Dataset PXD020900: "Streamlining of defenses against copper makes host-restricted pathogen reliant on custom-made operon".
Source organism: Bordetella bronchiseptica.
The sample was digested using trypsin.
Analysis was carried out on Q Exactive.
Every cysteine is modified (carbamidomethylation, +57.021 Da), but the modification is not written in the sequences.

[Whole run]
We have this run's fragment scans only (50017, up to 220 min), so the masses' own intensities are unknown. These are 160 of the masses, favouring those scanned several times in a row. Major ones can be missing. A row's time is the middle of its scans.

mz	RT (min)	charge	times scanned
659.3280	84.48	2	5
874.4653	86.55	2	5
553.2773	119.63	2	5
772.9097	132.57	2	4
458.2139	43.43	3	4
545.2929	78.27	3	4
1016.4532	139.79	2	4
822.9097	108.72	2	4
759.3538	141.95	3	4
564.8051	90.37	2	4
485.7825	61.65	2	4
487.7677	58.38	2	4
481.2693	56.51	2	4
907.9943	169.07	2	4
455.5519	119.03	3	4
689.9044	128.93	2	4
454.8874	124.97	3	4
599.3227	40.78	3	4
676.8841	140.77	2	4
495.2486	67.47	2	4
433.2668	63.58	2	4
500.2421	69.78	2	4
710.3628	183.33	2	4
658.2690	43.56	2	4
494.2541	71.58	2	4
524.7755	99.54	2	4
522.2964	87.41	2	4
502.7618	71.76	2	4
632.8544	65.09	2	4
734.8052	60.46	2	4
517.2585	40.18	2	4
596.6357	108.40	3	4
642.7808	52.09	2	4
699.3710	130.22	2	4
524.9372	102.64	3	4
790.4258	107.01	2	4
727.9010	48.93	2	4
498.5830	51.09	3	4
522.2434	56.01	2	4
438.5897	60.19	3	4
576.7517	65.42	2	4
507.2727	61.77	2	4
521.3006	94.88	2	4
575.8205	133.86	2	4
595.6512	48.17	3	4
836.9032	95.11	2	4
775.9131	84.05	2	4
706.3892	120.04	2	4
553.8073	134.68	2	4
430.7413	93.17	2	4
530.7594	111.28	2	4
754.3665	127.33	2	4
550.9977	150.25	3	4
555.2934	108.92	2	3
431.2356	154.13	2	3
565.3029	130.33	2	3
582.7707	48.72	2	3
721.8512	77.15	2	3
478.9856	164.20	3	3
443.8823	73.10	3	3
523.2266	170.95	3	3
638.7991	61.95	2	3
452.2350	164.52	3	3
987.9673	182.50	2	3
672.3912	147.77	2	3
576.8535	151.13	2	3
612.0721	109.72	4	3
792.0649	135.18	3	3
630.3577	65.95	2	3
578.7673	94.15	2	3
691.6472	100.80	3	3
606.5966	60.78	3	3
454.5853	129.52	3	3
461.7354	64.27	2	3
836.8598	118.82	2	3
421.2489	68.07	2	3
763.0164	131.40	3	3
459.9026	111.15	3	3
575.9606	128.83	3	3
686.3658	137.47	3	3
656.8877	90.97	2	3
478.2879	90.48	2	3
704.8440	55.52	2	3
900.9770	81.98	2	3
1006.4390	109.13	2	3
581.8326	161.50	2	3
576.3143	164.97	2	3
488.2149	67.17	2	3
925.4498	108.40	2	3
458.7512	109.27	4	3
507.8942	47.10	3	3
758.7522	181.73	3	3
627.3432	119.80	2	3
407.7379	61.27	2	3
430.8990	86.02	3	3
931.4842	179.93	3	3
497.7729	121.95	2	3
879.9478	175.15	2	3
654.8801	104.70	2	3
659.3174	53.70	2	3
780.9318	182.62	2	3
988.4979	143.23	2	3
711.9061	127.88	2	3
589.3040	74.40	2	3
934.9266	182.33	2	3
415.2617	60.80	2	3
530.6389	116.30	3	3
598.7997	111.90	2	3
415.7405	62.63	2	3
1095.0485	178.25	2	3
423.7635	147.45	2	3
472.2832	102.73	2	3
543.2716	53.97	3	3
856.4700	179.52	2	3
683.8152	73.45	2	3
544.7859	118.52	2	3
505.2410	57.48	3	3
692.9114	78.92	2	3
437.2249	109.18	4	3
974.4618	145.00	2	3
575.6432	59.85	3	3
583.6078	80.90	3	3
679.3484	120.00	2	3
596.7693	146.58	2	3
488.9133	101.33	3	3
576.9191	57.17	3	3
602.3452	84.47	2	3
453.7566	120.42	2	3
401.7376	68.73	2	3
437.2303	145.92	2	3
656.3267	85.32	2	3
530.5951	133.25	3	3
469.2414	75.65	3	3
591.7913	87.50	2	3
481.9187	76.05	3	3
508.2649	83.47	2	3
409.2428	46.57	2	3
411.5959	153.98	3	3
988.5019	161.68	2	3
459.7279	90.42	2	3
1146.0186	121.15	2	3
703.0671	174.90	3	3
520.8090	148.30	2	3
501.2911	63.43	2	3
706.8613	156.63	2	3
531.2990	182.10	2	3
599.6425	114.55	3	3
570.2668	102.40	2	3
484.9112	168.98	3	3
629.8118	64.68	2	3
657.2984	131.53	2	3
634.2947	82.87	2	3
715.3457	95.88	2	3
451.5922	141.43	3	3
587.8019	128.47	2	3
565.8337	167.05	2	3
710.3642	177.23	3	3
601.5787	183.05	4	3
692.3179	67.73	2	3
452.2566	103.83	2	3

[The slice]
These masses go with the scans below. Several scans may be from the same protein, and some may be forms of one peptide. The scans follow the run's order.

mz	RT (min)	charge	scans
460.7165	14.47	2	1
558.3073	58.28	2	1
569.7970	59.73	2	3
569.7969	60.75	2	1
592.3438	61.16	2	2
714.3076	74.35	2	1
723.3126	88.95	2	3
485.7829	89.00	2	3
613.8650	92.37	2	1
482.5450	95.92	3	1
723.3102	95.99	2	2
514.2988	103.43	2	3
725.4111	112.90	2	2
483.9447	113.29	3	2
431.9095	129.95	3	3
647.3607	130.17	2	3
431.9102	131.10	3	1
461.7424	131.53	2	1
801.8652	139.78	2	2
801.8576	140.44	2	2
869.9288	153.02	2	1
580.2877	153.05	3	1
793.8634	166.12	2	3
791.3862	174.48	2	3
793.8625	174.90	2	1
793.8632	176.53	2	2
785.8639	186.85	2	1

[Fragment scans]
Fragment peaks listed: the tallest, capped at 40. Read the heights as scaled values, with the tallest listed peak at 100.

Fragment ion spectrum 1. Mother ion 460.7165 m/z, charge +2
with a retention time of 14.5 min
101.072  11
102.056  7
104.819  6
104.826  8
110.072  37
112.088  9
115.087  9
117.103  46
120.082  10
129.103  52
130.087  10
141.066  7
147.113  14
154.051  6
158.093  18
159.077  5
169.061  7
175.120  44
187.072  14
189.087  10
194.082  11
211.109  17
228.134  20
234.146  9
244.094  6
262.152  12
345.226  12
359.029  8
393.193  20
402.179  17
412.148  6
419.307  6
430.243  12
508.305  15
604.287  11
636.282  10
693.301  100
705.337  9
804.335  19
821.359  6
Interpretation: VQGGGEMSR - 99%
From: Aspartate--tRNA(Asp/Asn) ligase (aspS, Q7WR42)
Assignments: [(693.301, "y7"), (175.120, "y1"), (228.134, "b2"), (393.193, "y3"), (804.335, "y8-NH3"), (158.093, "y1-NH3"), (402.179, "y8-H2O^2"), (211.109, "b2-NH3"), (187.072, "internal-GE"), (262.152, "y2"), (101.072, "imm(Q)"), (636.282, "y6"), (112.088, "imm(R-NH3)"), (102.056, "imm(E)"), (169.061, "internal-GE-H2O"), (244.094, "internal-GGE"), (821.359, "y8"), (159.077, "internal-GE-CO")]

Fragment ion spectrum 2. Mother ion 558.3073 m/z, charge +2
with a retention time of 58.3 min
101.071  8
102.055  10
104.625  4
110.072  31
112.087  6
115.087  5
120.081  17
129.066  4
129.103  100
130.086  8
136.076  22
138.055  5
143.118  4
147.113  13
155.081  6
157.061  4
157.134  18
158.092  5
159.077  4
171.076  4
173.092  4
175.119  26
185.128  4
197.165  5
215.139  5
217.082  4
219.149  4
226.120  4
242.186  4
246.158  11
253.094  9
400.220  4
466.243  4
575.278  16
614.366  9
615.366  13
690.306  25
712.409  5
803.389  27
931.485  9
Interpretation: ALKIDAEEAR - 99%
From: Aspartate--tRNA(Asp/Asn) ligase (aspS, Q7WR42)
Assignments: [(803.389, "y7"), (175.119, "y1"), (690.306, "y6"), (157.134, "a2"), (575.278, "y5"), (246.158, "y2"), (102.055, "imm(E)"), (931.485, "y8"), (112.087, "imm(R-NH3)"), (158.092, "y1-NH3"), (185.128, "b2"), (466.243, "y8^2")]

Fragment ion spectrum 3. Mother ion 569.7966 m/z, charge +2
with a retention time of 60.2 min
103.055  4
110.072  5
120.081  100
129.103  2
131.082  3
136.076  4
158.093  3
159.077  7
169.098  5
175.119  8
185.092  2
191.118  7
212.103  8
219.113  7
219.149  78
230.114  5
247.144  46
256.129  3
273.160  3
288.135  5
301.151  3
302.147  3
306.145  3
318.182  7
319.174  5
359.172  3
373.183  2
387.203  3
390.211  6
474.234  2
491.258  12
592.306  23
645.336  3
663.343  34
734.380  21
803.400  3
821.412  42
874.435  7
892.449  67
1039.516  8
Interpretation: VFASAATTAGSR - 99%
From: Aspartate--tRNA(Asp/Asn) ligase (aspS, Q7WR42)
Assignments: [(120.081, "imm(F)"), (219.149, "a2"), (892.449, "y10"), (247.144, "b2"), (821.412, "y9"), (663.343, "y7"), (592.306, "y6"), (734.380, "y8"), (491.258, "y5"), (212.103, "internal-ASA-H2O"), (175.119, "y1"), (1039.516, "y11"), (219.113, "internal-FA"), (874.435, "y10-H2O"), (159.077, "internal-AS"), (318.182, "b3"), (191.118, "internal-FA-CO"), (390.211, "y4"), (230.114, "internal-ASA"), (319.174, "y3"), (288.135, "internal-FAS-H2O"), (131.082, "internal-AS-CO"), (387.203, "b4-H2O"), (301.151, "internal-ASAA"), (803.400, "y9-H2O"), (306.145, "internal-FAS"), (302.147, "y3-NH3"), (645.336, "y7-H2O"), (158.093, "y1-NH3"), (373.183, "y4-NH3"), (474.234, "y5-NH3")]

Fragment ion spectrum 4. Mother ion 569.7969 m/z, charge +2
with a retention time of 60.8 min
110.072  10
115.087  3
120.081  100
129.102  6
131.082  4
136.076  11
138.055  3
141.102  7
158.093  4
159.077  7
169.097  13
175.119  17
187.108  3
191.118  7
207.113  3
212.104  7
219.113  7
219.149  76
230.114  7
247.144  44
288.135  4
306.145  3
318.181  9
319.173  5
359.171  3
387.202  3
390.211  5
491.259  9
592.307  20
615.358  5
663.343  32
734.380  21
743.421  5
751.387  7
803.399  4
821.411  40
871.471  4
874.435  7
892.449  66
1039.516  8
Same precursor as scan 3. Recurring here: scan 3's y4, y5, y6, y7, y8, y9, y10 and y11.
Interpretation: VFASAATTAGSR - 99%
From: Aspartate--tRNA(Asp/Asn) ligase (aspS, Q7WR42)
Assignments: [(120.081, "imm(F)"), (219.149, "a2"), (892.449, "y10"), (247.144, "b2"), (821.411, "y9"), (663.343, "y7"), (734.380, "y8"), (592.307, "y6"), (175.119, "y1"), (318.181, "b3"), (491.259, "y5"), (1039.516, "y11"), (159.077, "internal-AS"), (219.113, "internal-FA"), (874.435, "y10-H2O"), (191.118, "internal-FA-CO"), (230.114, "internal-ASA"), (212.104, "internal-ASA-H2O"), (319.173, "y3"), (390.211, "y4"), (158.093, "y1-NH3"), (288.135, "internal-FAS-H2O"), (131.082, "internal-AS-CO"), (803.399, "y9-H2O"), (306.145, "internal-FAS"), (387.202, "b4-H2O")]

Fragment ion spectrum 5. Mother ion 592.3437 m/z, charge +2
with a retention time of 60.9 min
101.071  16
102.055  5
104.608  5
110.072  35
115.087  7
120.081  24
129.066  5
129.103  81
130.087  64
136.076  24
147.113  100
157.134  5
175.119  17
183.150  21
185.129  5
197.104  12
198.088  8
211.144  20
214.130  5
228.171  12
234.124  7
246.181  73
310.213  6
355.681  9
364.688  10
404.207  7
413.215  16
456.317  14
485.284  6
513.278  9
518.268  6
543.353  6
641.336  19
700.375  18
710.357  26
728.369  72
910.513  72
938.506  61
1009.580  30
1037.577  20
Interpretation: GREGLQSPIVK - 99%
From: Aspartate--tRNA(Asp/Asn) ligase (aspS, Q7WR42)
Assignments: [(147.113, "y1"), (129.103, "y1-H2O"), (246.181, "y2"), (728.369, "b7"), (910.513, "a9"), (130.087, "y1-NH3"), (938.506, "b9"), (1009.580, "a10"), (710.357, "b7-H2O"), (183.150, "internal-PI-CO"), (211.144, "internal-PI"), (1037.577, "b10"), (641.336, "b6"), (700.375, "a7"), (413.215, "b8^2"), (101.071, "imm(Q)"), (456.317, "y4"), (228.171, "y2-H2O"), (197.104, "b2-NH3"), (364.688, "b7^2"), (355.681, "b7-H2O^2"), (513.278, "b5"), (404.207, "b8-H2O^2"), (543.353, "y5"), (485.284, "a5"), (310.213, "internal-PIV"), (102.055, "imm(E)"), (214.130, "b2")]

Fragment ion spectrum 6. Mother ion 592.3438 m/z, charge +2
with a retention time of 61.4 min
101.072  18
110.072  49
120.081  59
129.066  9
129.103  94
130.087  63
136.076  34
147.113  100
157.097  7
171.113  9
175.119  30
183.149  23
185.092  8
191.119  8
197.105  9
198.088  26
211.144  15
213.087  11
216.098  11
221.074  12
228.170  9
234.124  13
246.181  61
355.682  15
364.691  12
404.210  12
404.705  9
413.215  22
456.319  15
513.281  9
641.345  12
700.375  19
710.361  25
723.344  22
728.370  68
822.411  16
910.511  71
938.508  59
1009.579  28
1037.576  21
The same precursor as scan 5. Recurring here: scan 5's b7, b7^2, b8^2, b9, b10, y1, y2 and y4.
Interpretation: GREGLQSPIVK - 99%
From: Aspartate--tRNA(Asp/Asn) ligase (aspS, Q7WR42)
Assignments: [(147.113, "y1"), (129.103, "y1-H2O"), (910.511, "a9"), (728.370, "b7"), (130.087, "y1-NH3"), (246.181, "y2"), (938.508, "b9"), (1009.579, "a10"), (198.088, "internal-QS-H2O"), (710.361, "b7-H2O"), (183.149, "internal-PI-CO"), (413.215, "b8^2"), (1037.576, "b10"), (700.375, "a7"), (101.072, "imm(Q)"), (211.144, "internal-PI"), (355.682, "b7-H2O^2"), (456.319, "y4"), (364.691, "b7^2"), (404.210, "b8-H2O^2"), (216.098, "internal-QS"), (197.105, "b2-NH3"), (228.170, "y2-H2O"), (513.281, "b5"), (404.705, "b8-NH3^2"), (171.113, "internal-GL"), (185.092, "internal-SP"), (157.097, "internal-SP-CO")]

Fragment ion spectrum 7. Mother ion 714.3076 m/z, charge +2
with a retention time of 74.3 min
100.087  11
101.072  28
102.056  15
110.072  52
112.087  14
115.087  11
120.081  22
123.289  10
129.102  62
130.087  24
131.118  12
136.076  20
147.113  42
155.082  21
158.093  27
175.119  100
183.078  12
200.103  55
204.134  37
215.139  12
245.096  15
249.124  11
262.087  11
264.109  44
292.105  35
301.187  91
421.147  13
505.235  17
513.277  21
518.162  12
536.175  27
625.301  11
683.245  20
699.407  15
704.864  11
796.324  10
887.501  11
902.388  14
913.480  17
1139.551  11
Interpretation: D[-18.0106]GHEDFLESDPGK - 80%
From: Aspartate--tRNA(Asp/Asn) ligase (aspS, Q7WR42), if the peptide is right
Assignments: [(301.187, "y3"), (129.102, "y1-H2O"), (110.072, "imm(H)"), (264.109, "a3"), (147.113, "y1"), (204.134, "y2"), (292.105, "b3"), (536.175, "b5"), (130.087, "y1-NH3"), (120.081, "imm(F)"), (155.082, "internal-PG"), (683.245, "b6"), (102.056, "imm(E)"), (421.147, "b4"), (518.162, "b5-H2O"), (796.324, "b7")]

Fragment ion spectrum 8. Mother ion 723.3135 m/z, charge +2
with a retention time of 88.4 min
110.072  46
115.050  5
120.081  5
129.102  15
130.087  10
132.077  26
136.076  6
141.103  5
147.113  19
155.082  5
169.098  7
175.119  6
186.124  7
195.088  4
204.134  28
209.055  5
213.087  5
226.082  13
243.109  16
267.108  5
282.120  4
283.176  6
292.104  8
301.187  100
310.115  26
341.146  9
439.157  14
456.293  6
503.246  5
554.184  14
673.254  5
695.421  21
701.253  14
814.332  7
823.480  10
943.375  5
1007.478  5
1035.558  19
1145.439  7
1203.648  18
Interpretation: DGHEDFLESDPGK - 99%
From: Aspartate--tRNA(Asp/Asn) ligase (aspS, Q7WR42)
Assignments: [(301.187, "y3"), (110.072, "imm(H)"), (204.134, "y2"), (310.115, "b3"), (147.113, "y1"), (129.102, "y1-H2O"), (554.184, "b5"), (439.157, "b4"), (701.253, "b6"), (130.087, "y1-NH3"), (292.104, "b3-H2O"), (186.124, "y2-H2O"), (1145.439, "b10"), (814.332, "b7"), (283.176, "y3-H2O"), (213.087, "internal-DP"), (120.081, "imm(F)"), (155.082, "internal-PG"), (673.254, "a6"), (267.108, "internal-HE"), (943.375, "b8"), (503.246, "y5"), (195.088, "internal-GH"), (282.120, "a3")]
Probable co-eluting peptide: NQPAPDQPAAPLAR, 2+, precursor 723.38. Ions: y1 175.119, b2 243.109, y4 456.293, y7 695.421, y8 823.480, y10 1035.558, y12 1203.648

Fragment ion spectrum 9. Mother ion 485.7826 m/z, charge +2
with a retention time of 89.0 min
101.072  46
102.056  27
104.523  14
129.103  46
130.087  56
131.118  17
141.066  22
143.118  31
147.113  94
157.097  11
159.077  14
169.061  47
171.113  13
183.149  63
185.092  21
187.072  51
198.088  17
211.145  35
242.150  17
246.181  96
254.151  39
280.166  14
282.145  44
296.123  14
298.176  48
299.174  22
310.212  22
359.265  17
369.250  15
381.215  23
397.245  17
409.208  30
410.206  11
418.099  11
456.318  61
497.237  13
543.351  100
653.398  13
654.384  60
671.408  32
Compared with scan 5, the neutral mass is about 213.12 Da lighter. Shared peaks include that scan's y1, y2, y4 and y5.
Interpretation: EGLQSPIVK - 99%
From: Aspartate--tRNA(Asp/Asn) ligase (aspS, Q7WR42)
Assignments: [(543.351, "y5"), (246.181, "y2"), (147.113, "y1"), (183.149, "internal-PI-CO"), (456.318, "y4"), (654.384, "y6-NH3"), (130.087, "y1-NH3"), (187.072, "b2"), (298.176, "internal-SPI"), (169.061, "b2-H2O"), (129.103, "y1-H2O"), (101.072, "imm(Q)"), (282.145, "b3-H2O"), (211.145, "internal-PI"), (671.408, "y6"), (143.118, "internal-GL-CO"), (102.056, "a1"), (299.174, "internal-GLQ"), (310.212, "internal-PIV"), (185.092, "internal-SP"), (359.265, "y3"), (242.150, "internal-LQ"), (397.245, "internal-SPIV"), (159.077, "a2"), (280.166, "internal-SPI-H2O"), (497.237, "b5-H2O"), (653.398, "y6-H2O"), (171.113, "internal-GL"), (157.097, "internal-SP-CO"), (410.206, "b4-H2O")]

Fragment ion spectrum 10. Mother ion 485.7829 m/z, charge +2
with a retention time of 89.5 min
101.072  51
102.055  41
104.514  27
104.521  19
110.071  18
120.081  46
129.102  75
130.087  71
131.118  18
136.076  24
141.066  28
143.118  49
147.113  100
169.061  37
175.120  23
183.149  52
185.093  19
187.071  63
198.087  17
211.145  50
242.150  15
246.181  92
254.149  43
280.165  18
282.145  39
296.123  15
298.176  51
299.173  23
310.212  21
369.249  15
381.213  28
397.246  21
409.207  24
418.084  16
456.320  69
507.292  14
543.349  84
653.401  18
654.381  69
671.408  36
The same precursor as scan 9. Recurring here: scan 9's b2, y1, y2, y4, y5 and y6.
Interpretation: EGLQSPIVK - 99%
From: Aspartate--tRNA(Asp/Asn) ligase (aspS, Q7WR42)
Assignments: [(147.113, "y1"), (246.181, "y2"), (543.349, "y5"), (129.102, "y1-H2O"), (130.087, "y1-NH3"), (456.320, "y4"), (654.381, "y6-NH3"), (187.071, "b2"), (183.149, "internal-PI-CO"), (298.176, "internal-SPI"), (101.072, "imm(Q)"), (211.145, "internal-PI"), (102.055, "a1"), (282.145, "b3-H2O"), (169.061, "b2-H2O"), (671.408, "y6"), (299.173, "internal-GLQ"), (397.246, "internal-SPIV"), (310.212, "internal-PIV"), (185.093, "internal-SP"), (653.401, "y6-H2O"), (280.165, "internal-SPI-H2O"), (242.150, "internal-LQ")]

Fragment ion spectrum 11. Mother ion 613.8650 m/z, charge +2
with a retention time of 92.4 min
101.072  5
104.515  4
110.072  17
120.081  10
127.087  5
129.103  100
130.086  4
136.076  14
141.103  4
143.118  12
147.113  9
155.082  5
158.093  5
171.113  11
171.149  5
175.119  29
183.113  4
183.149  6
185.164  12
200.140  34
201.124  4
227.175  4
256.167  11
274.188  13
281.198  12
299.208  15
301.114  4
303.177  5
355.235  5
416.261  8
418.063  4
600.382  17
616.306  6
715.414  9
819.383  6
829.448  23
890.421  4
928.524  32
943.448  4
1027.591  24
Interpretation: AKVVNDAIGALR - 99%
From: Aspartate--tRNA(Asp/Asn) ligase (aspS, Q7WR42)
Assignments: [(200.140, "b2"), (928.524, "y9"), (175.119, "y1"), (1027.591, "y10"), (829.448, "y8"), (600.382, "y6"), (299.208, "b3"), (281.198, "b3-H2O"), (143.118, "internal-IG-CO"), (171.113, "internal-IG"), (715.414, "y7"), (416.261, "y4"), (355.235, "internal-IGAL"), (158.093, "y1-NH3"), (183.113, "b2-NH3"), (301.114, "internal-NDA")]

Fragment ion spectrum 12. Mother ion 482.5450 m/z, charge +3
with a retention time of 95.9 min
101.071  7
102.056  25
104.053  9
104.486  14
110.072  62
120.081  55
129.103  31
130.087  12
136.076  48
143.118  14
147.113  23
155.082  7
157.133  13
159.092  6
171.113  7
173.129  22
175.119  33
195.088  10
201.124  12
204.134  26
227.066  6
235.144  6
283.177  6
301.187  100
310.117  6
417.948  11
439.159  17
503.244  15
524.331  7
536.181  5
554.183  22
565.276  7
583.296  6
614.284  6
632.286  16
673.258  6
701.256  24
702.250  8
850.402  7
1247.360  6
The same neutral mass as scan 8, in a different charge state, but 7 min later. Recurring here: that scan's b3, b4, b5, b6, y1, y2, y3 and y5.
Interpretation: DGHEDFLESDPGK - 99%
From: Aspartate--tRNA(Asp/Asn) ligase (aspS, Q7WR42)
Assignments: [(301.187, "y3"), (110.072, "imm(H)"), (120.081, "imm(F)"), (129.103, "y1-H2O"), (204.134, "y2"), (102.056, "imm(E)"), (701.256, "b6"), (147.113, "y1"), (554.183, "b5"), (439.159, "b4"), (632.286, "y6"), (503.244, "y5"), (130.087, "y1-NH3"), (195.088, "internal-GH"), (155.082, "internal-PG"), (673.258, "a6"), (310.117, "b3"), (614.284, "y6-H2O"), (283.177, "y3-H2O"), (536.181, "b5-H2O")]

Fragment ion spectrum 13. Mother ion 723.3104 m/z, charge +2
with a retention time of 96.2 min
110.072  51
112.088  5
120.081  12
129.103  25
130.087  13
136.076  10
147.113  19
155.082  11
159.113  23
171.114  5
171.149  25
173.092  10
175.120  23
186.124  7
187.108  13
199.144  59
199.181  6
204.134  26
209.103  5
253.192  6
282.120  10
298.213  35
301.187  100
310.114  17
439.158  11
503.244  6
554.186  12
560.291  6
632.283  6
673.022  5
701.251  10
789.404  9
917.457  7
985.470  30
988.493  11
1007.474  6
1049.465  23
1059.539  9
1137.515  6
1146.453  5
Same precursor as scan 8, but 8 min later. Shared peaks include scan 8's b3, b4, b5, b6, y1, y2, y3 and y5.
Interpretation: DGHEDFLESDPGK - 99%
From: Aspartate--tRNA(Asp/Asn) ligase (aspS, Q7WR42)
Assignments: [(301.187, "y3"), (110.072, "imm(H)"), (204.134, "y2"), (129.103, "y1-H2O"), (147.113, "y1"), (310.114, "b3"), (187.108, "y2-NH3"), (130.087, "y1-NH3"), (120.081, "imm(F)"), (554.186, "b5"), (155.082, "internal-PG"), (439.158, "b4"), (282.120, "a3"), (701.251, "b6"), (186.124, "y2-H2O"), (503.244, "y5"), (1007.474, "y9"), (632.283, "y6")]

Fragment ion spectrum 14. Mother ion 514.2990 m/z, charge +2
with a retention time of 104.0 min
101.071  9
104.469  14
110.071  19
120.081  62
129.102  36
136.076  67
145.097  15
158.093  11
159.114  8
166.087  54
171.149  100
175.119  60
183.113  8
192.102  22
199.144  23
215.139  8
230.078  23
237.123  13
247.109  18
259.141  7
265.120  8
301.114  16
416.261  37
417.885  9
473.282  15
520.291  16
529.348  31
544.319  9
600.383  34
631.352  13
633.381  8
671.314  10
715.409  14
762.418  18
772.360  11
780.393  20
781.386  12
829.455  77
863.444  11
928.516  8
Compared with scan 11, this peptide measures about 199.13 Da lighter. Recurring here: scan 11's y1, y4, y6, y7, y8 and y9.
Interpretation: VVNDAIGALR - 99%
From: Aspartate--tRNA(Asp/Asn) ligase (aspS, Q7WR42)
Assignments: [(171.149, "a2"), (829.455, "y8"), (175.119, "y1"), (416.261, "y4"), (600.383, "y6"), (529.348, "y5"), (230.078, "internal-ND"), (199.144, "b2"), (301.114, "internal-NDA"), (715.409, "y7"), (158.093, "y1-NH3"), (928.516, "y9")]

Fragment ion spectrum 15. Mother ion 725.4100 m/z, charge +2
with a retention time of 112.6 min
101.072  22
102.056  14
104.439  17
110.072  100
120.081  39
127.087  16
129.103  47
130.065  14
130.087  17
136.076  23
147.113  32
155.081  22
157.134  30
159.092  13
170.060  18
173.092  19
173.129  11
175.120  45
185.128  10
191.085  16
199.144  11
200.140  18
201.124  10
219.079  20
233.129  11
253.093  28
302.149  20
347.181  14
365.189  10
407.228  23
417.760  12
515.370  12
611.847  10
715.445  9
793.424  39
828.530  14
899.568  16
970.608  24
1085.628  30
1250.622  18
Interpretation: NLHDAALAELVKR - 99%
From: Aspartate--tRNA(Asp/Asn) ligase (aspS, Q7WR42)
Assignments: [(110.072, "imm(H)"), (175.120, "y1"), (1085.628, "y10"), (970.608, "y9"), (200.140, "a2"), (899.568, "y8"), (347.181, "b3-H2O"), (828.530, "y7"), (102.056, "imm(E)"), (515.370, "y4"), (611.847, "y11^2"), (365.189, "b3"), (715.445, "y6")]

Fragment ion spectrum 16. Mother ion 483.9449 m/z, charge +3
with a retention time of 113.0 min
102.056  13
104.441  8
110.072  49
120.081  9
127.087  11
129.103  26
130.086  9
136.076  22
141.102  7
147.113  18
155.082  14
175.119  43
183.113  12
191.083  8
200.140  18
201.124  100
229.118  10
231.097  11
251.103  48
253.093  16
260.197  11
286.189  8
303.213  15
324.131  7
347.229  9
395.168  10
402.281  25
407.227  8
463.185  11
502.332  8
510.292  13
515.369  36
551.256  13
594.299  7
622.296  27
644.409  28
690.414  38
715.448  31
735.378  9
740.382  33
Same neutral mass as scan 15, in a different charge state and at about the same time. Recurring here: that scan's y1, y4 and y6.
Interpretation: NLHDAALAELVKR - 99%
From: Aspartate--tRNA(Asp/Asn) ligase (aspS, Q7WR42)
Assignments: [(110.072, "imm(H)"), (175.119, "y1"), (515.369, "y4"), (715.448, "y6"), (644.409, "y5"), (622.296, "b6"), (402.281, "y3"), (200.140, "a2"), (303.213, "y2"), (102.056, "imm(E)"), (551.256, "b5"), (395.168, "internal-HDAA"), (735.378, "b7"), (286.189, "y2-NH3"), (594.299, "a6"), (324.131, "internal-HDA")]

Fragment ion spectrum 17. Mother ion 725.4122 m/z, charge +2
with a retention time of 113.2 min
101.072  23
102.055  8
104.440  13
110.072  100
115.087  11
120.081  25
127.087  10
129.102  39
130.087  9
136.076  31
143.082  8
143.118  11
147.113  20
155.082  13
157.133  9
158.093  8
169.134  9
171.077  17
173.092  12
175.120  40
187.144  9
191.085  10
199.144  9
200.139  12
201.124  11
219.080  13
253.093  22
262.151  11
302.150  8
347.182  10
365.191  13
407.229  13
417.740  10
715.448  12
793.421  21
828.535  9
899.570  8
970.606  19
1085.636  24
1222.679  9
The same precursor as scan 15. Recurring here: that scan's b3, y1, y6, y7, y8, y9 and y10.
Interpretation: NLHDAALAELVKR - 99%
From: Aspartate--tRNA(Asp/Asn) ligase (aspS, Q7WR42)
Assignments: [(110.072, "imm(H)"), (175.120, "y1"), (1085.636, "y10"), (970.606, "y9"), (365.191, "b3"), (715.448, "y6"), (200.139, "a2"), (347.182, "b3-H2O"), (828.535, "y7"), (102.055, "imm(E)"), (899.570, "y8"), (158.093, "y1-NH3")]

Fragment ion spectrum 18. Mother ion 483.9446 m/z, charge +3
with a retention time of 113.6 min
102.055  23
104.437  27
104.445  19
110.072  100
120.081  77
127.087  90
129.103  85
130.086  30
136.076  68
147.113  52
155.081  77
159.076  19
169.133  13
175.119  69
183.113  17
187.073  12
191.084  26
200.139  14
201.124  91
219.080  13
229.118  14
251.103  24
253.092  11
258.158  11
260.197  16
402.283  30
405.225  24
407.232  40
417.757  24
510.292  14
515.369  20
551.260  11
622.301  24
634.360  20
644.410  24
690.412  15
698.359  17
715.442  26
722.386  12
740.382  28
Same precursor as scan 16. Shared peaks include that scan's b5, b6, y1, y3, y4, y5 and y6.
Interpretation: NLHDAALAELVKR - 99%
From: Aspartate--tRNA(Asp/Asn) ligase (aspS, Q7WR42)
Assignments: [(110.072, "imm(H)"), (175.119, "y1"), (402.283, "y3"), (715.442, "y6"), (622.301, "b6"), (644.410, "y5"), (102.055, "imm(E)"), (515.369, "y4"), (200.139, "a2"), (551.260, "b5")]

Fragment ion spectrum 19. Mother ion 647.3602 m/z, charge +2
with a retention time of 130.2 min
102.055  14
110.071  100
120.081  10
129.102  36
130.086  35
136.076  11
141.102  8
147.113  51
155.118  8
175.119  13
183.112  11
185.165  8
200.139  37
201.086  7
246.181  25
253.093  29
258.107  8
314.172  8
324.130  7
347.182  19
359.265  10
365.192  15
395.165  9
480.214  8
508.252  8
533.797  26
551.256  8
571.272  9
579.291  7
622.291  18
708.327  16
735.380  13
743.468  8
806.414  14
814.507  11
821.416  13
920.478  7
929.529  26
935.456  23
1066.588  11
Against scan 15, this peptide measures about 156.10 Da lighter. Recurring here: scan 15's b3. Moved by the same mass, divided by the ion's charge: scan 15's y4 to 359.265 (y3 here), y8 to 743.468 (y7 here), y9 to 814.507 (y8 here), y10 to 929.529 (y9 here), y11^2 to 533.797 (y10^2 here).
Interpretation: NLHDAALAELVK - 99%
From: Aspartate--tRNA(Asp/Asn) ligase (aspS, Q7WR42)
Assignments: [(110.071, "imm(H)"), (147.113, "y1"), (200.139, "a2"), (129.102, "y1-H2O"), (130.086, "y1-NH3"), (253.093, "internal-HD"), (929.529, "y9"), (533.797, "y10^2"), (246.181, "y2"), (935.456, "b9"), (347.182, "b3-H2O"), (622.291, "b6"), (365.192, "b3"), (806.414, "b8"), (102.055, "imm(E)"), (735.380, "b7"), (814.507, "y8"), (1066.588, "y10"), (359.265, "y3"), (395.165, "internal-HDAA"), (551.256, "b5"), (480.214, "b4"), (314.172, "internal-LAE"), (258.107, "internal-DAA"), (743.468, "y7"), (324.130, "internal-HDA"), (201.086, "internal-AE")]

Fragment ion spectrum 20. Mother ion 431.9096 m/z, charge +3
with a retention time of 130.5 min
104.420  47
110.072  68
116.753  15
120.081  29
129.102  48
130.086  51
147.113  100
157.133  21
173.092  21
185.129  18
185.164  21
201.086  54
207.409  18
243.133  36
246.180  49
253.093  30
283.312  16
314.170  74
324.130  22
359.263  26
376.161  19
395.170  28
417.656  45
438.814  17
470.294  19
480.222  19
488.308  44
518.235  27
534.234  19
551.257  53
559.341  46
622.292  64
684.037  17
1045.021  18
Same neutral mass as scan 19, in a different charge state and at about the same time. Shared peaks include that scan's b4, b5, b6, y1, y2 and y3.
Interpretation: NLHDAALAELVK - 99%
From: Aspartate--tRNA(Asp/Asn) ligase (aspS, Q7WR42)
Assignments: [(147.113, "y1"), (314.170, "internal-LAE"), (110.072, "imm(H)"), (622.292, "b6"), (201.086, "internal-AE"), (551.257, "b5"), (130.086, "y1-NH3"), (246.180, "y2"), (129.102, "y1-H2O"), (559.341, "y5"), (488.308, "y4"), (243.133, "internal-EL"), (253.093, "internal-HD"), (395.170, "internal-HDAA"), (359.263, "y3"), (324.130, "internal-HDA"), (157.133, "internal-AL-CO"), (173.092, "internal-AE-CO"), (470.294, "y4-H2O"), (480.222, "b4"), (534.234, "b5-NH3"), (185.129, "internal-AL")]

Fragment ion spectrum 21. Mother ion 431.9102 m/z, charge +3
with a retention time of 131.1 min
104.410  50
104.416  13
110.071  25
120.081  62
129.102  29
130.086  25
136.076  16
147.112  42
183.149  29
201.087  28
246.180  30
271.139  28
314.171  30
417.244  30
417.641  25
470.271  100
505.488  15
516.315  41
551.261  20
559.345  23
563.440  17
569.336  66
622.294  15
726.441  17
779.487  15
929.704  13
Same precursor as scan 20. The peaks in common include that scan's b5, b6, y1, y2 and y5.
Interpretation: NLHDAALAELVK - 90%
From: Aspartate--tRNA(Asp/Asn) ligase (aspS, Q7WR42)
Assignments: [(147.112, "y1"), (314.171, "internal-LAE"), (246.180, "y2"), (129.102, "y1-H2O"), (110.071, "imm(H)"), (130.086, "y1-NH3"), (559.345, "y5"), (551.261, "b5"), (726.441, "y7-NH3"), (622.294, "b6")]
Probable co-eluting peptide: VRVDVPIVGNVK, 3+, precursor 432.27. Ions: y4 417.244, b4 470.271, y5 516.315, b5 569.336

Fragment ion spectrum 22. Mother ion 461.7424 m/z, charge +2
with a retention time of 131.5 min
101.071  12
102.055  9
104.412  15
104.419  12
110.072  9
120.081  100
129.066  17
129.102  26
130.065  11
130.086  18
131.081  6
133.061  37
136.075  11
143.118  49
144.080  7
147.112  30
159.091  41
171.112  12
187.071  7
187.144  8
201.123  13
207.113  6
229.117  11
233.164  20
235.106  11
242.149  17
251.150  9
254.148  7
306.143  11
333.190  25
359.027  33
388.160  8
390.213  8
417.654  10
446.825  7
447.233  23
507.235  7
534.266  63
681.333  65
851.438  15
Interpretation: AGLFSGGWK - 99%
From: Aspartate--tRNA(Asp/Asn) ligase (aspS, Q7WR42)
Assignments: [(120.081, "imm(F)"), (681.333, "y6"), (534.266, "y5"), (143.118, "internal-GL-CO"), (159.091, "imm(W)"), (147.112, "y1"), (129.102, "y1-H2O"), (333.190, "y2"), (447.233, "y4"), (130.086, "y1-NH3"), (242.149, "b3"), (129.066, "b2"), (851.438, "y8"), (101.071, "a2"), (171.112, "internal-GL"), (235.106, "internal-FS"), (388.160, "internal-SGGW"), (390.213, "y3"), (207.113, "internal-FS-CO")]

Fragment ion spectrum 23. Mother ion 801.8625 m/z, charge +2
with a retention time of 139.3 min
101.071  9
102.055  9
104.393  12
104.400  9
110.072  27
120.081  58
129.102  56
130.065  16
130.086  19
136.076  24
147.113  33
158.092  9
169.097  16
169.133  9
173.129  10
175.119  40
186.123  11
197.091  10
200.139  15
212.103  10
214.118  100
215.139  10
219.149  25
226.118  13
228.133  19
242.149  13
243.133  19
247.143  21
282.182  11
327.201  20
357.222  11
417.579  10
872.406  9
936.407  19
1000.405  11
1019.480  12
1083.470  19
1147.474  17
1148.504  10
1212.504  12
Interpretation: VNLEFTDM[+15.9949]TDVM[+15.9949]R - 90%
From: Aspartate--tRNA(Asp/Asn) ligase (aspS, Q7WR42)
Assignments: [(214.118, "b2"), (120.081, "imm(F)"), (175.119, "y1"), (327.201, "b3"), (1083.470, "y9-CH4SO"), (936.407, "y8-CH4SO"), (1147.474, "y9"), (186.123, "a2"), (357.222, "y3-CH4SO"), (1000.405, "y8"), (197.091, "b2-NH3"), (158.092, "y1-NH3"), (102.055, "imm(E)")]

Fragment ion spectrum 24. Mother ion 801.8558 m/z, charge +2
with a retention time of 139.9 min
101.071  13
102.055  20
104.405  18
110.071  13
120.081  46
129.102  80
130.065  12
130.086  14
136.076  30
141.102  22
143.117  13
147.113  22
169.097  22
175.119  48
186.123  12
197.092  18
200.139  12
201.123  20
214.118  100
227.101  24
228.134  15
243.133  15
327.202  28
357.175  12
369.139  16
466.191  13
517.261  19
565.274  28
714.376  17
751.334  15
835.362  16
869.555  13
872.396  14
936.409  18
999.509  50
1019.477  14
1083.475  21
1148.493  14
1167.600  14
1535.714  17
The same precursor as scan 23. The peaks in common include that scan's b2, b3 and y1.
Interpretation: VNLEFTDM[+15.9949]TDVM[+15.9949]R - 90%
From: Aspartate--tRNA(Asp/Asn) ligase (aspS, Q7WR42)
Assignments: [(214.118, "b2"), (175.119, "y1"), (120.081, "imm(F)"), (327.202, "b3"), (1083.475, "y9-CH4SO"), (102.055, "imm(E)"), (936.409, "y8-CH4SO"), (197.092, "b2-NH3"), (835.362, "y7-CH4SO"), (357.175, "internal-NLE"), (186.123, "a2")]

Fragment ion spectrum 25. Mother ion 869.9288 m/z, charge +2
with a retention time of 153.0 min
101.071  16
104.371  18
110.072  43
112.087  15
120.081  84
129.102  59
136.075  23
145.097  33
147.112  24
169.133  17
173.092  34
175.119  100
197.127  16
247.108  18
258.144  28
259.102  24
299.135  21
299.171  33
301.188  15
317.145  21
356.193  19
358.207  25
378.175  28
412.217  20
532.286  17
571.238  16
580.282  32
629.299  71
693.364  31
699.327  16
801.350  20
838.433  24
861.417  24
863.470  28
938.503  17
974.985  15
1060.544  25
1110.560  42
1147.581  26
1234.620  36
Interpretation: RTGAQN[+0.9840]GDIIFFGADR - 50%
From: Aspartate--tRNA(Asp/Asn) ligase (aspS, Q7WR42), if the peptide is right
Assignments: [(175.119, "y1"), (120.081, "imm(F)"), (629.299, "b6"), (1110.560, "y10"), (861.417, "parent-NH3^2"), (801.350, "b8"), (938.503, "y8"), (101.071, "imm(Q)"), (112.087, "imm(R-NH3)")]

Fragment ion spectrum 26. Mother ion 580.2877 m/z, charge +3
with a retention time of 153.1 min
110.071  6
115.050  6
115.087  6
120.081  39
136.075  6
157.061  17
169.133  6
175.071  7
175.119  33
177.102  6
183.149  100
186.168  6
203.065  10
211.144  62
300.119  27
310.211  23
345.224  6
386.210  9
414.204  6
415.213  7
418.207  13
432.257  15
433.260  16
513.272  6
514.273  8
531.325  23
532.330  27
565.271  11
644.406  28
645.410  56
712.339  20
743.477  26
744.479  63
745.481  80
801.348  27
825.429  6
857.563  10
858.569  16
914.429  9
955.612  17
Interpretation: RTGAQN[+0.9840]GDIIFFGADR - 95%
From: Aspartate--tRNA(Asp/Asn) ligase (aspS, Q7WR42)
Assignments: [(120.081, "imm(F)"), (175.119, "y1"), (801.348, "b8"), (712.339, "y6"), (418.207, "y4"), (565.271, "y5"), (914.429, "b9"), (386.210, "b4"), (514.273, "b5"), (825.429, "y7")]

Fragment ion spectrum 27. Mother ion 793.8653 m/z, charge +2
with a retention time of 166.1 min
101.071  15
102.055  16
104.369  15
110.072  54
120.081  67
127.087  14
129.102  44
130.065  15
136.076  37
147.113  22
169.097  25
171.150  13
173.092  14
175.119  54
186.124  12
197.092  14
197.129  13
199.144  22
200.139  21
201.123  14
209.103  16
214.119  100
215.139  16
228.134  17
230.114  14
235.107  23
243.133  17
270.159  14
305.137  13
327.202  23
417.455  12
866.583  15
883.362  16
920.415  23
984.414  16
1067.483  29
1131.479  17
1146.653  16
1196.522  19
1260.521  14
Relative to scan 24, this peptide measures about 15.98 Da lighter. Recurring here: scan 24's b2, b3 and y1.
Interpretation: VNLEFTDM[+15.9949]TDVMR - 65%; VNLEFTDMTDVM[+15.9949]R - 30%
Localization is not certain.
From: Aspartate--tRNA(Asp/Asn) ligase (aspS, Q7WR42)
Assignments (top candidate): [(214.119, "b2"), (120.081, "imm(F)"), (175.119, "y1"), (1067.483, "b9"), (327.202, "b3"), (920.415, "y8-CH4SO"), (1196.522, "y10-CH4SO"), (1131.479, "y9"), (984.414, "y8"), (102.055, "imm(E)"), (883.362, "y7"), (1260.521, "y10"), (197.092, "b2-NH3"), (186.124, "a2")]

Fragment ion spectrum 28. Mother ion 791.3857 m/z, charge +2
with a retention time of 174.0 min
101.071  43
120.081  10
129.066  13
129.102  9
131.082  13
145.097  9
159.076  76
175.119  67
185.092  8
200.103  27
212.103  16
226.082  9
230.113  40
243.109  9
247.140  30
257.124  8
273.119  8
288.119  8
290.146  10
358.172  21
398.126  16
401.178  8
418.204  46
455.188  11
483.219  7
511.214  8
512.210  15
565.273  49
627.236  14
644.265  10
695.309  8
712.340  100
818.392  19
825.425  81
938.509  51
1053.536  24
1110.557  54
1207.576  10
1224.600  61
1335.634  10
Compared with scan 26, this peptide measures about 157.08 Da lighter. Shared peaks include that scan's y1, y4, y5, y6 and y7. Shifted by that mass: that scan's b8 to 644.265 (b7 here).
Interpretation: TGAQNGDIIFFGADR - 99%
From: Aspartate--tRNA(Asp/Asn) ligase (aspS, Q7WR42)
Assignments: [(712.340, "y6"), (825.425, "y7"), (159.076, "b2"), (175.119, "y1"), (1224.600, "y11"), (1110.557, "y10"), (938.509, "y8"), (565.273, "y5"), (418.204, "y4"), (101.071, "imm(Q)"), (230.113, "b3"), (200.103, "internal-AQ"), (1053.536, "y9"), (358.172, "b4"), (212.103, "b3-H2O"), (512.210, "b6-NH3"), (627.236, "b7-NH3"), (131.082, "a2"), (129.066, "internal-GA"), (455.188, "b5-NH3"), (1207.576, "y11-NH3"), (1335.634, "y12-NH3"), (290.146, "y2"), (120.081, "imm(F)"), (644.265, "b7"), (243.109, "internal-QN"), (257.124, "internal-GAQ"), (401.178, "y4-NH3"), (273.119, "y2-NH3"), (695.309, "y6-NH3")]

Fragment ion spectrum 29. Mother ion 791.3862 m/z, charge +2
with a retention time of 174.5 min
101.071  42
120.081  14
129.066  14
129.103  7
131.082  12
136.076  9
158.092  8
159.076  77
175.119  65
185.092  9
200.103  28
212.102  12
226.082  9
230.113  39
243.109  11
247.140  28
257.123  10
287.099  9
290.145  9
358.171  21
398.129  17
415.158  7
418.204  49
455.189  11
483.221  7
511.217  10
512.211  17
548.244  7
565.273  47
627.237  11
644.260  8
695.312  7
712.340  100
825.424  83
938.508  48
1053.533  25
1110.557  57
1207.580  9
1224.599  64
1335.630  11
Same precursor as scan 28. Recurring here: that scan's y4, y5, y6, y7, y8, y9, y10 and y11.
Interpretation: TGAQNGDIIFFGADR - 99%
From: Aspartate--tRNA(Asp/Asn) ligase (aspS, Q7WR42)
Assignments: [(712.340, "y6"), (825.424, "y7"), (159.076, "b2"), (175.119, "y1"), (1224.599, "y11"), (1110.557, "y10"), (418.204, "y4"), (938.508, "y8"), (565.273, "y5"), (101.071, "imm(Q)"), (230.113, "b3"), (200.103, "internal-AQ"), (1053.533, "y9"), (358.171, "b4"), (512.211, "b6-NH3"), (120.081, "imm(F)"), (129.066, "internal-GA"), (131.082, "a2"), (212.102, "b3-H2O"), (243.109, "internal-QN"), (1335.630, "y12-NH3"), (627.237, "b7-NH3"), (455.189, "b5-NH3"), (257.123, "internal-GAQ"), (1207.580, "y11-NH3"), (290.145, "y2"), (287.099, "internal-NGD"), (644.260, "b7"), (158.092, "y1-NH3"), (415.158, "internal-QNGD"), (695.312, "y6-NH3"), (548.244, "y5-NH3")]

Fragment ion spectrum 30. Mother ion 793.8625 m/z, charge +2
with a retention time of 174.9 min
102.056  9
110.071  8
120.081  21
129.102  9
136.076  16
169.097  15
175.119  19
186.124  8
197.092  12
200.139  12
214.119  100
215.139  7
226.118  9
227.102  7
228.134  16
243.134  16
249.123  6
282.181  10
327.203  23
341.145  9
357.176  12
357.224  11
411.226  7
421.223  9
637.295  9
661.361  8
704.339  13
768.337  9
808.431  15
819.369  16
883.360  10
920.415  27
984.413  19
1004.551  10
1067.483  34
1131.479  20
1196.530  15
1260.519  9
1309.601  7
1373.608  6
Against scan 24, the neutral mass is about 15.99 Da lighter. Recurring here: scan 24's b2, b3 and y1.
Interpretation: VNLEFTDMTDVM[+15.9949]R - 99%
From: Aspartate--tRNA(Asp/Asn) ligase (aspS, Q7WR42)
Assignments: [(214.119, "b2"), (1067.483, "y9-CH4SO"), (920.415, "y8-CH4SO"), (327.203, "b3"), (120.081, "imm(F)"), (1131.479, "y9"), (984.413, "y8"), (175.119, "y1"), (228.134, "internal-NL"), (243.134, "internal-LE"), (819.369, "y7-CH4SO"), (1196.530, "y10-CH4SO"), (704.339, "y6-CH4SO"), (197.092, "b2-NH3"), (200.139, "internal-NL-CO"), (357.176, "internal-NLE"), (357.224, "y3-CH4SO"), (883.360, "y7"), (1260.519, "y10"), (637.295, "y5"), (768.337, "y6"), (102.056, "imm(E)"), (421.223, "y3"), (186.124, "a2"), (215.139, "internal-LE-CO"), (1309.601, "y11-CH4SO"), (1373.608, "y11"), (249.123, "internal-FT")]

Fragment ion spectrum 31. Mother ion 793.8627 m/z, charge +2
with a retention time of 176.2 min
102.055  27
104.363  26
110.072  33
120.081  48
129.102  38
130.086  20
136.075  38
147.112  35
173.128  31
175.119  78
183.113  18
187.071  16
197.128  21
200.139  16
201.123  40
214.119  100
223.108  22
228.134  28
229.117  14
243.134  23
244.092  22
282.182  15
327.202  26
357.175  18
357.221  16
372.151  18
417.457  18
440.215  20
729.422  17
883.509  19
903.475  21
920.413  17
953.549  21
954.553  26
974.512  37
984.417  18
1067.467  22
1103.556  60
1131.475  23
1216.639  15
Same precursor as scan 30. A modification may sit on another residue here, which would move the fragments between the two sites. Shared peaks include that scan's b2, b3, y1, y8 and y9.
Interpretation: VNLEFTDM[+15.9949]TDVMR - 75%; VNLEFTDMTDVM[+15.9949]R - 25%
Localization is not certain.
From: Aspartate--tRNA(Asp/Asn) ligase (aspS, Q7WR42)
Assignments (top candidate): [(214.119, "b2"), (175.119, "y1"), (120.081, "imm(F)"), (102.055, "imm(E)"), (327.202, "b3"), (1131.475, "y9"), (1067.467, "b9"), (357.175, "internal-NLE"), (984.417, "y8"), (920.413, "y8-CH4SO")]

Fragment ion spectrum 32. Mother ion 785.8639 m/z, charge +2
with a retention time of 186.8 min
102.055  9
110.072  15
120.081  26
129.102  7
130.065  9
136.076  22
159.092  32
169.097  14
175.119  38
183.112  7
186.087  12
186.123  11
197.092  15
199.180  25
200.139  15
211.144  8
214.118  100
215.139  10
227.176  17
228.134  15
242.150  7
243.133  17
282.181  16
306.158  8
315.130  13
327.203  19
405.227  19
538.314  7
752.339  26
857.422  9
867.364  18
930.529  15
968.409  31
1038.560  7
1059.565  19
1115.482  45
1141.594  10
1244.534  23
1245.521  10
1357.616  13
Relative to scan 30, the neutral mass is about 16.00 Da lighter. Shared peaks include scan 30's b2, b3 and y1. Shifted by that mass: scan 30's y3 to 405.227, y6 to 752.339, y7 to 867.364, y8 to 968.409, y9 to 1115.482.
Interpretation: VNLEFTDMTDVMR - 99%
From: Aspartate--tRNA(Asp/Asn) ligase (aspS, Q7WR42)
Assignments: [(214.118, "b2"), (1115.482, "y9"), (175.119, "y1"), (968.409, "y8"), (752.339, "y6"), (120.081, "imm(F)"), (1244.534, "y10"), (405.227, "y3"), (327.203, "b3"), (867.364, "y7"), (243.133, "internal-LE"), (228.134, "internal-NL"), (197.092, "b2-NH3"), (200.139, "internal-NL-CO"), (1357.616, "y11"), (186.123, "a2"), (215.139, "internal-LE-CO"), (102.055, "imm(E)"), (306.158, "y2")]

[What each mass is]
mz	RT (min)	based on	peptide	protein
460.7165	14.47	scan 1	VQGGGEMSR	aspS
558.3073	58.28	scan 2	ALKIDAEEAR	aspS
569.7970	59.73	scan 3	VFASAATTAGSR	aspS
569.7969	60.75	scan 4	VFASAATTAGSR	aspS
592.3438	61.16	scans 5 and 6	GREGLQSPIVK	aspS
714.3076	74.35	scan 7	D[-18.0106]GHEDFLESDPGK (uncertain)	aspS, if the peptide is right
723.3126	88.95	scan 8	DGHEDFLESDPGK	aspS
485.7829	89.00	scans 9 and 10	EGLQSPIVK	aspS
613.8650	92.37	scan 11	AKVVNDAIGALR	aspS
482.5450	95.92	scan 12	DGHEDFLESDPGK	aspS
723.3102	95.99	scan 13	DGHEDFLESDPGK	aspS
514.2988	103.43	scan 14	VVNDAIGALR	aspS
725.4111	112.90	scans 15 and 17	NLHDAALAELVKR	aspS
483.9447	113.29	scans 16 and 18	NLHDAALAELVKR	aspS
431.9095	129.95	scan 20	NLHDAALAELVK	aspS
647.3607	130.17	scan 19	NLHDAALAELVK	aspS
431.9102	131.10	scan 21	NLHDAALAELVK	aspS
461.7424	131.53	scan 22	AGLFSGGWK	aspS
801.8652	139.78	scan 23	VNLEFTDM[+15.9949]TDVM[+15.9949]R	aspS
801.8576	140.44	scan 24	VNLEFTDM[+15.9949]TDVM[+15.9949]R	aspS
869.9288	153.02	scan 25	RTGAQN[+0.9840]GDIIFFGADR (uncertain)	aspS, if the peptide is right
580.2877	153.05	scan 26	RTGAQN[+0.9840]GDIIFFGADR	aspS
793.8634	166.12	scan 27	VNLEFTDM[+15.9949]TDVMR (site uncertain)	aspS
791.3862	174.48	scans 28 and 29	TGAQNGDIIFFGADR	aspS
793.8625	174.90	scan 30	VNLEFTDMTDVM[+15.9949]R	aspS
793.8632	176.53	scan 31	VNLEFTDM[+15.9949]TDVMR (site uncertain)	aspS
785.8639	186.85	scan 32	VNLEFTDMTDVMR	aspS

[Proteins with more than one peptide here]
- Scans 1, 2, 3, 4, 5, 6, 8, 9, 10, 11, 12, 13, 14, 15, 16, 17, 18, 19, 20, 21, 22, 23, 24, 26, 27, 28, 29, 30, 31 and 32: 14 peptides of Aspartate--tRNA(Asp/Asn) ligase (aspS, Q7WR42). These scans cover residues 290-302, 308-319, 325-333, 362-412, 424-432, 463-475 and 509-518 of its 596 residues. Scans 7 and 25 may belong here too.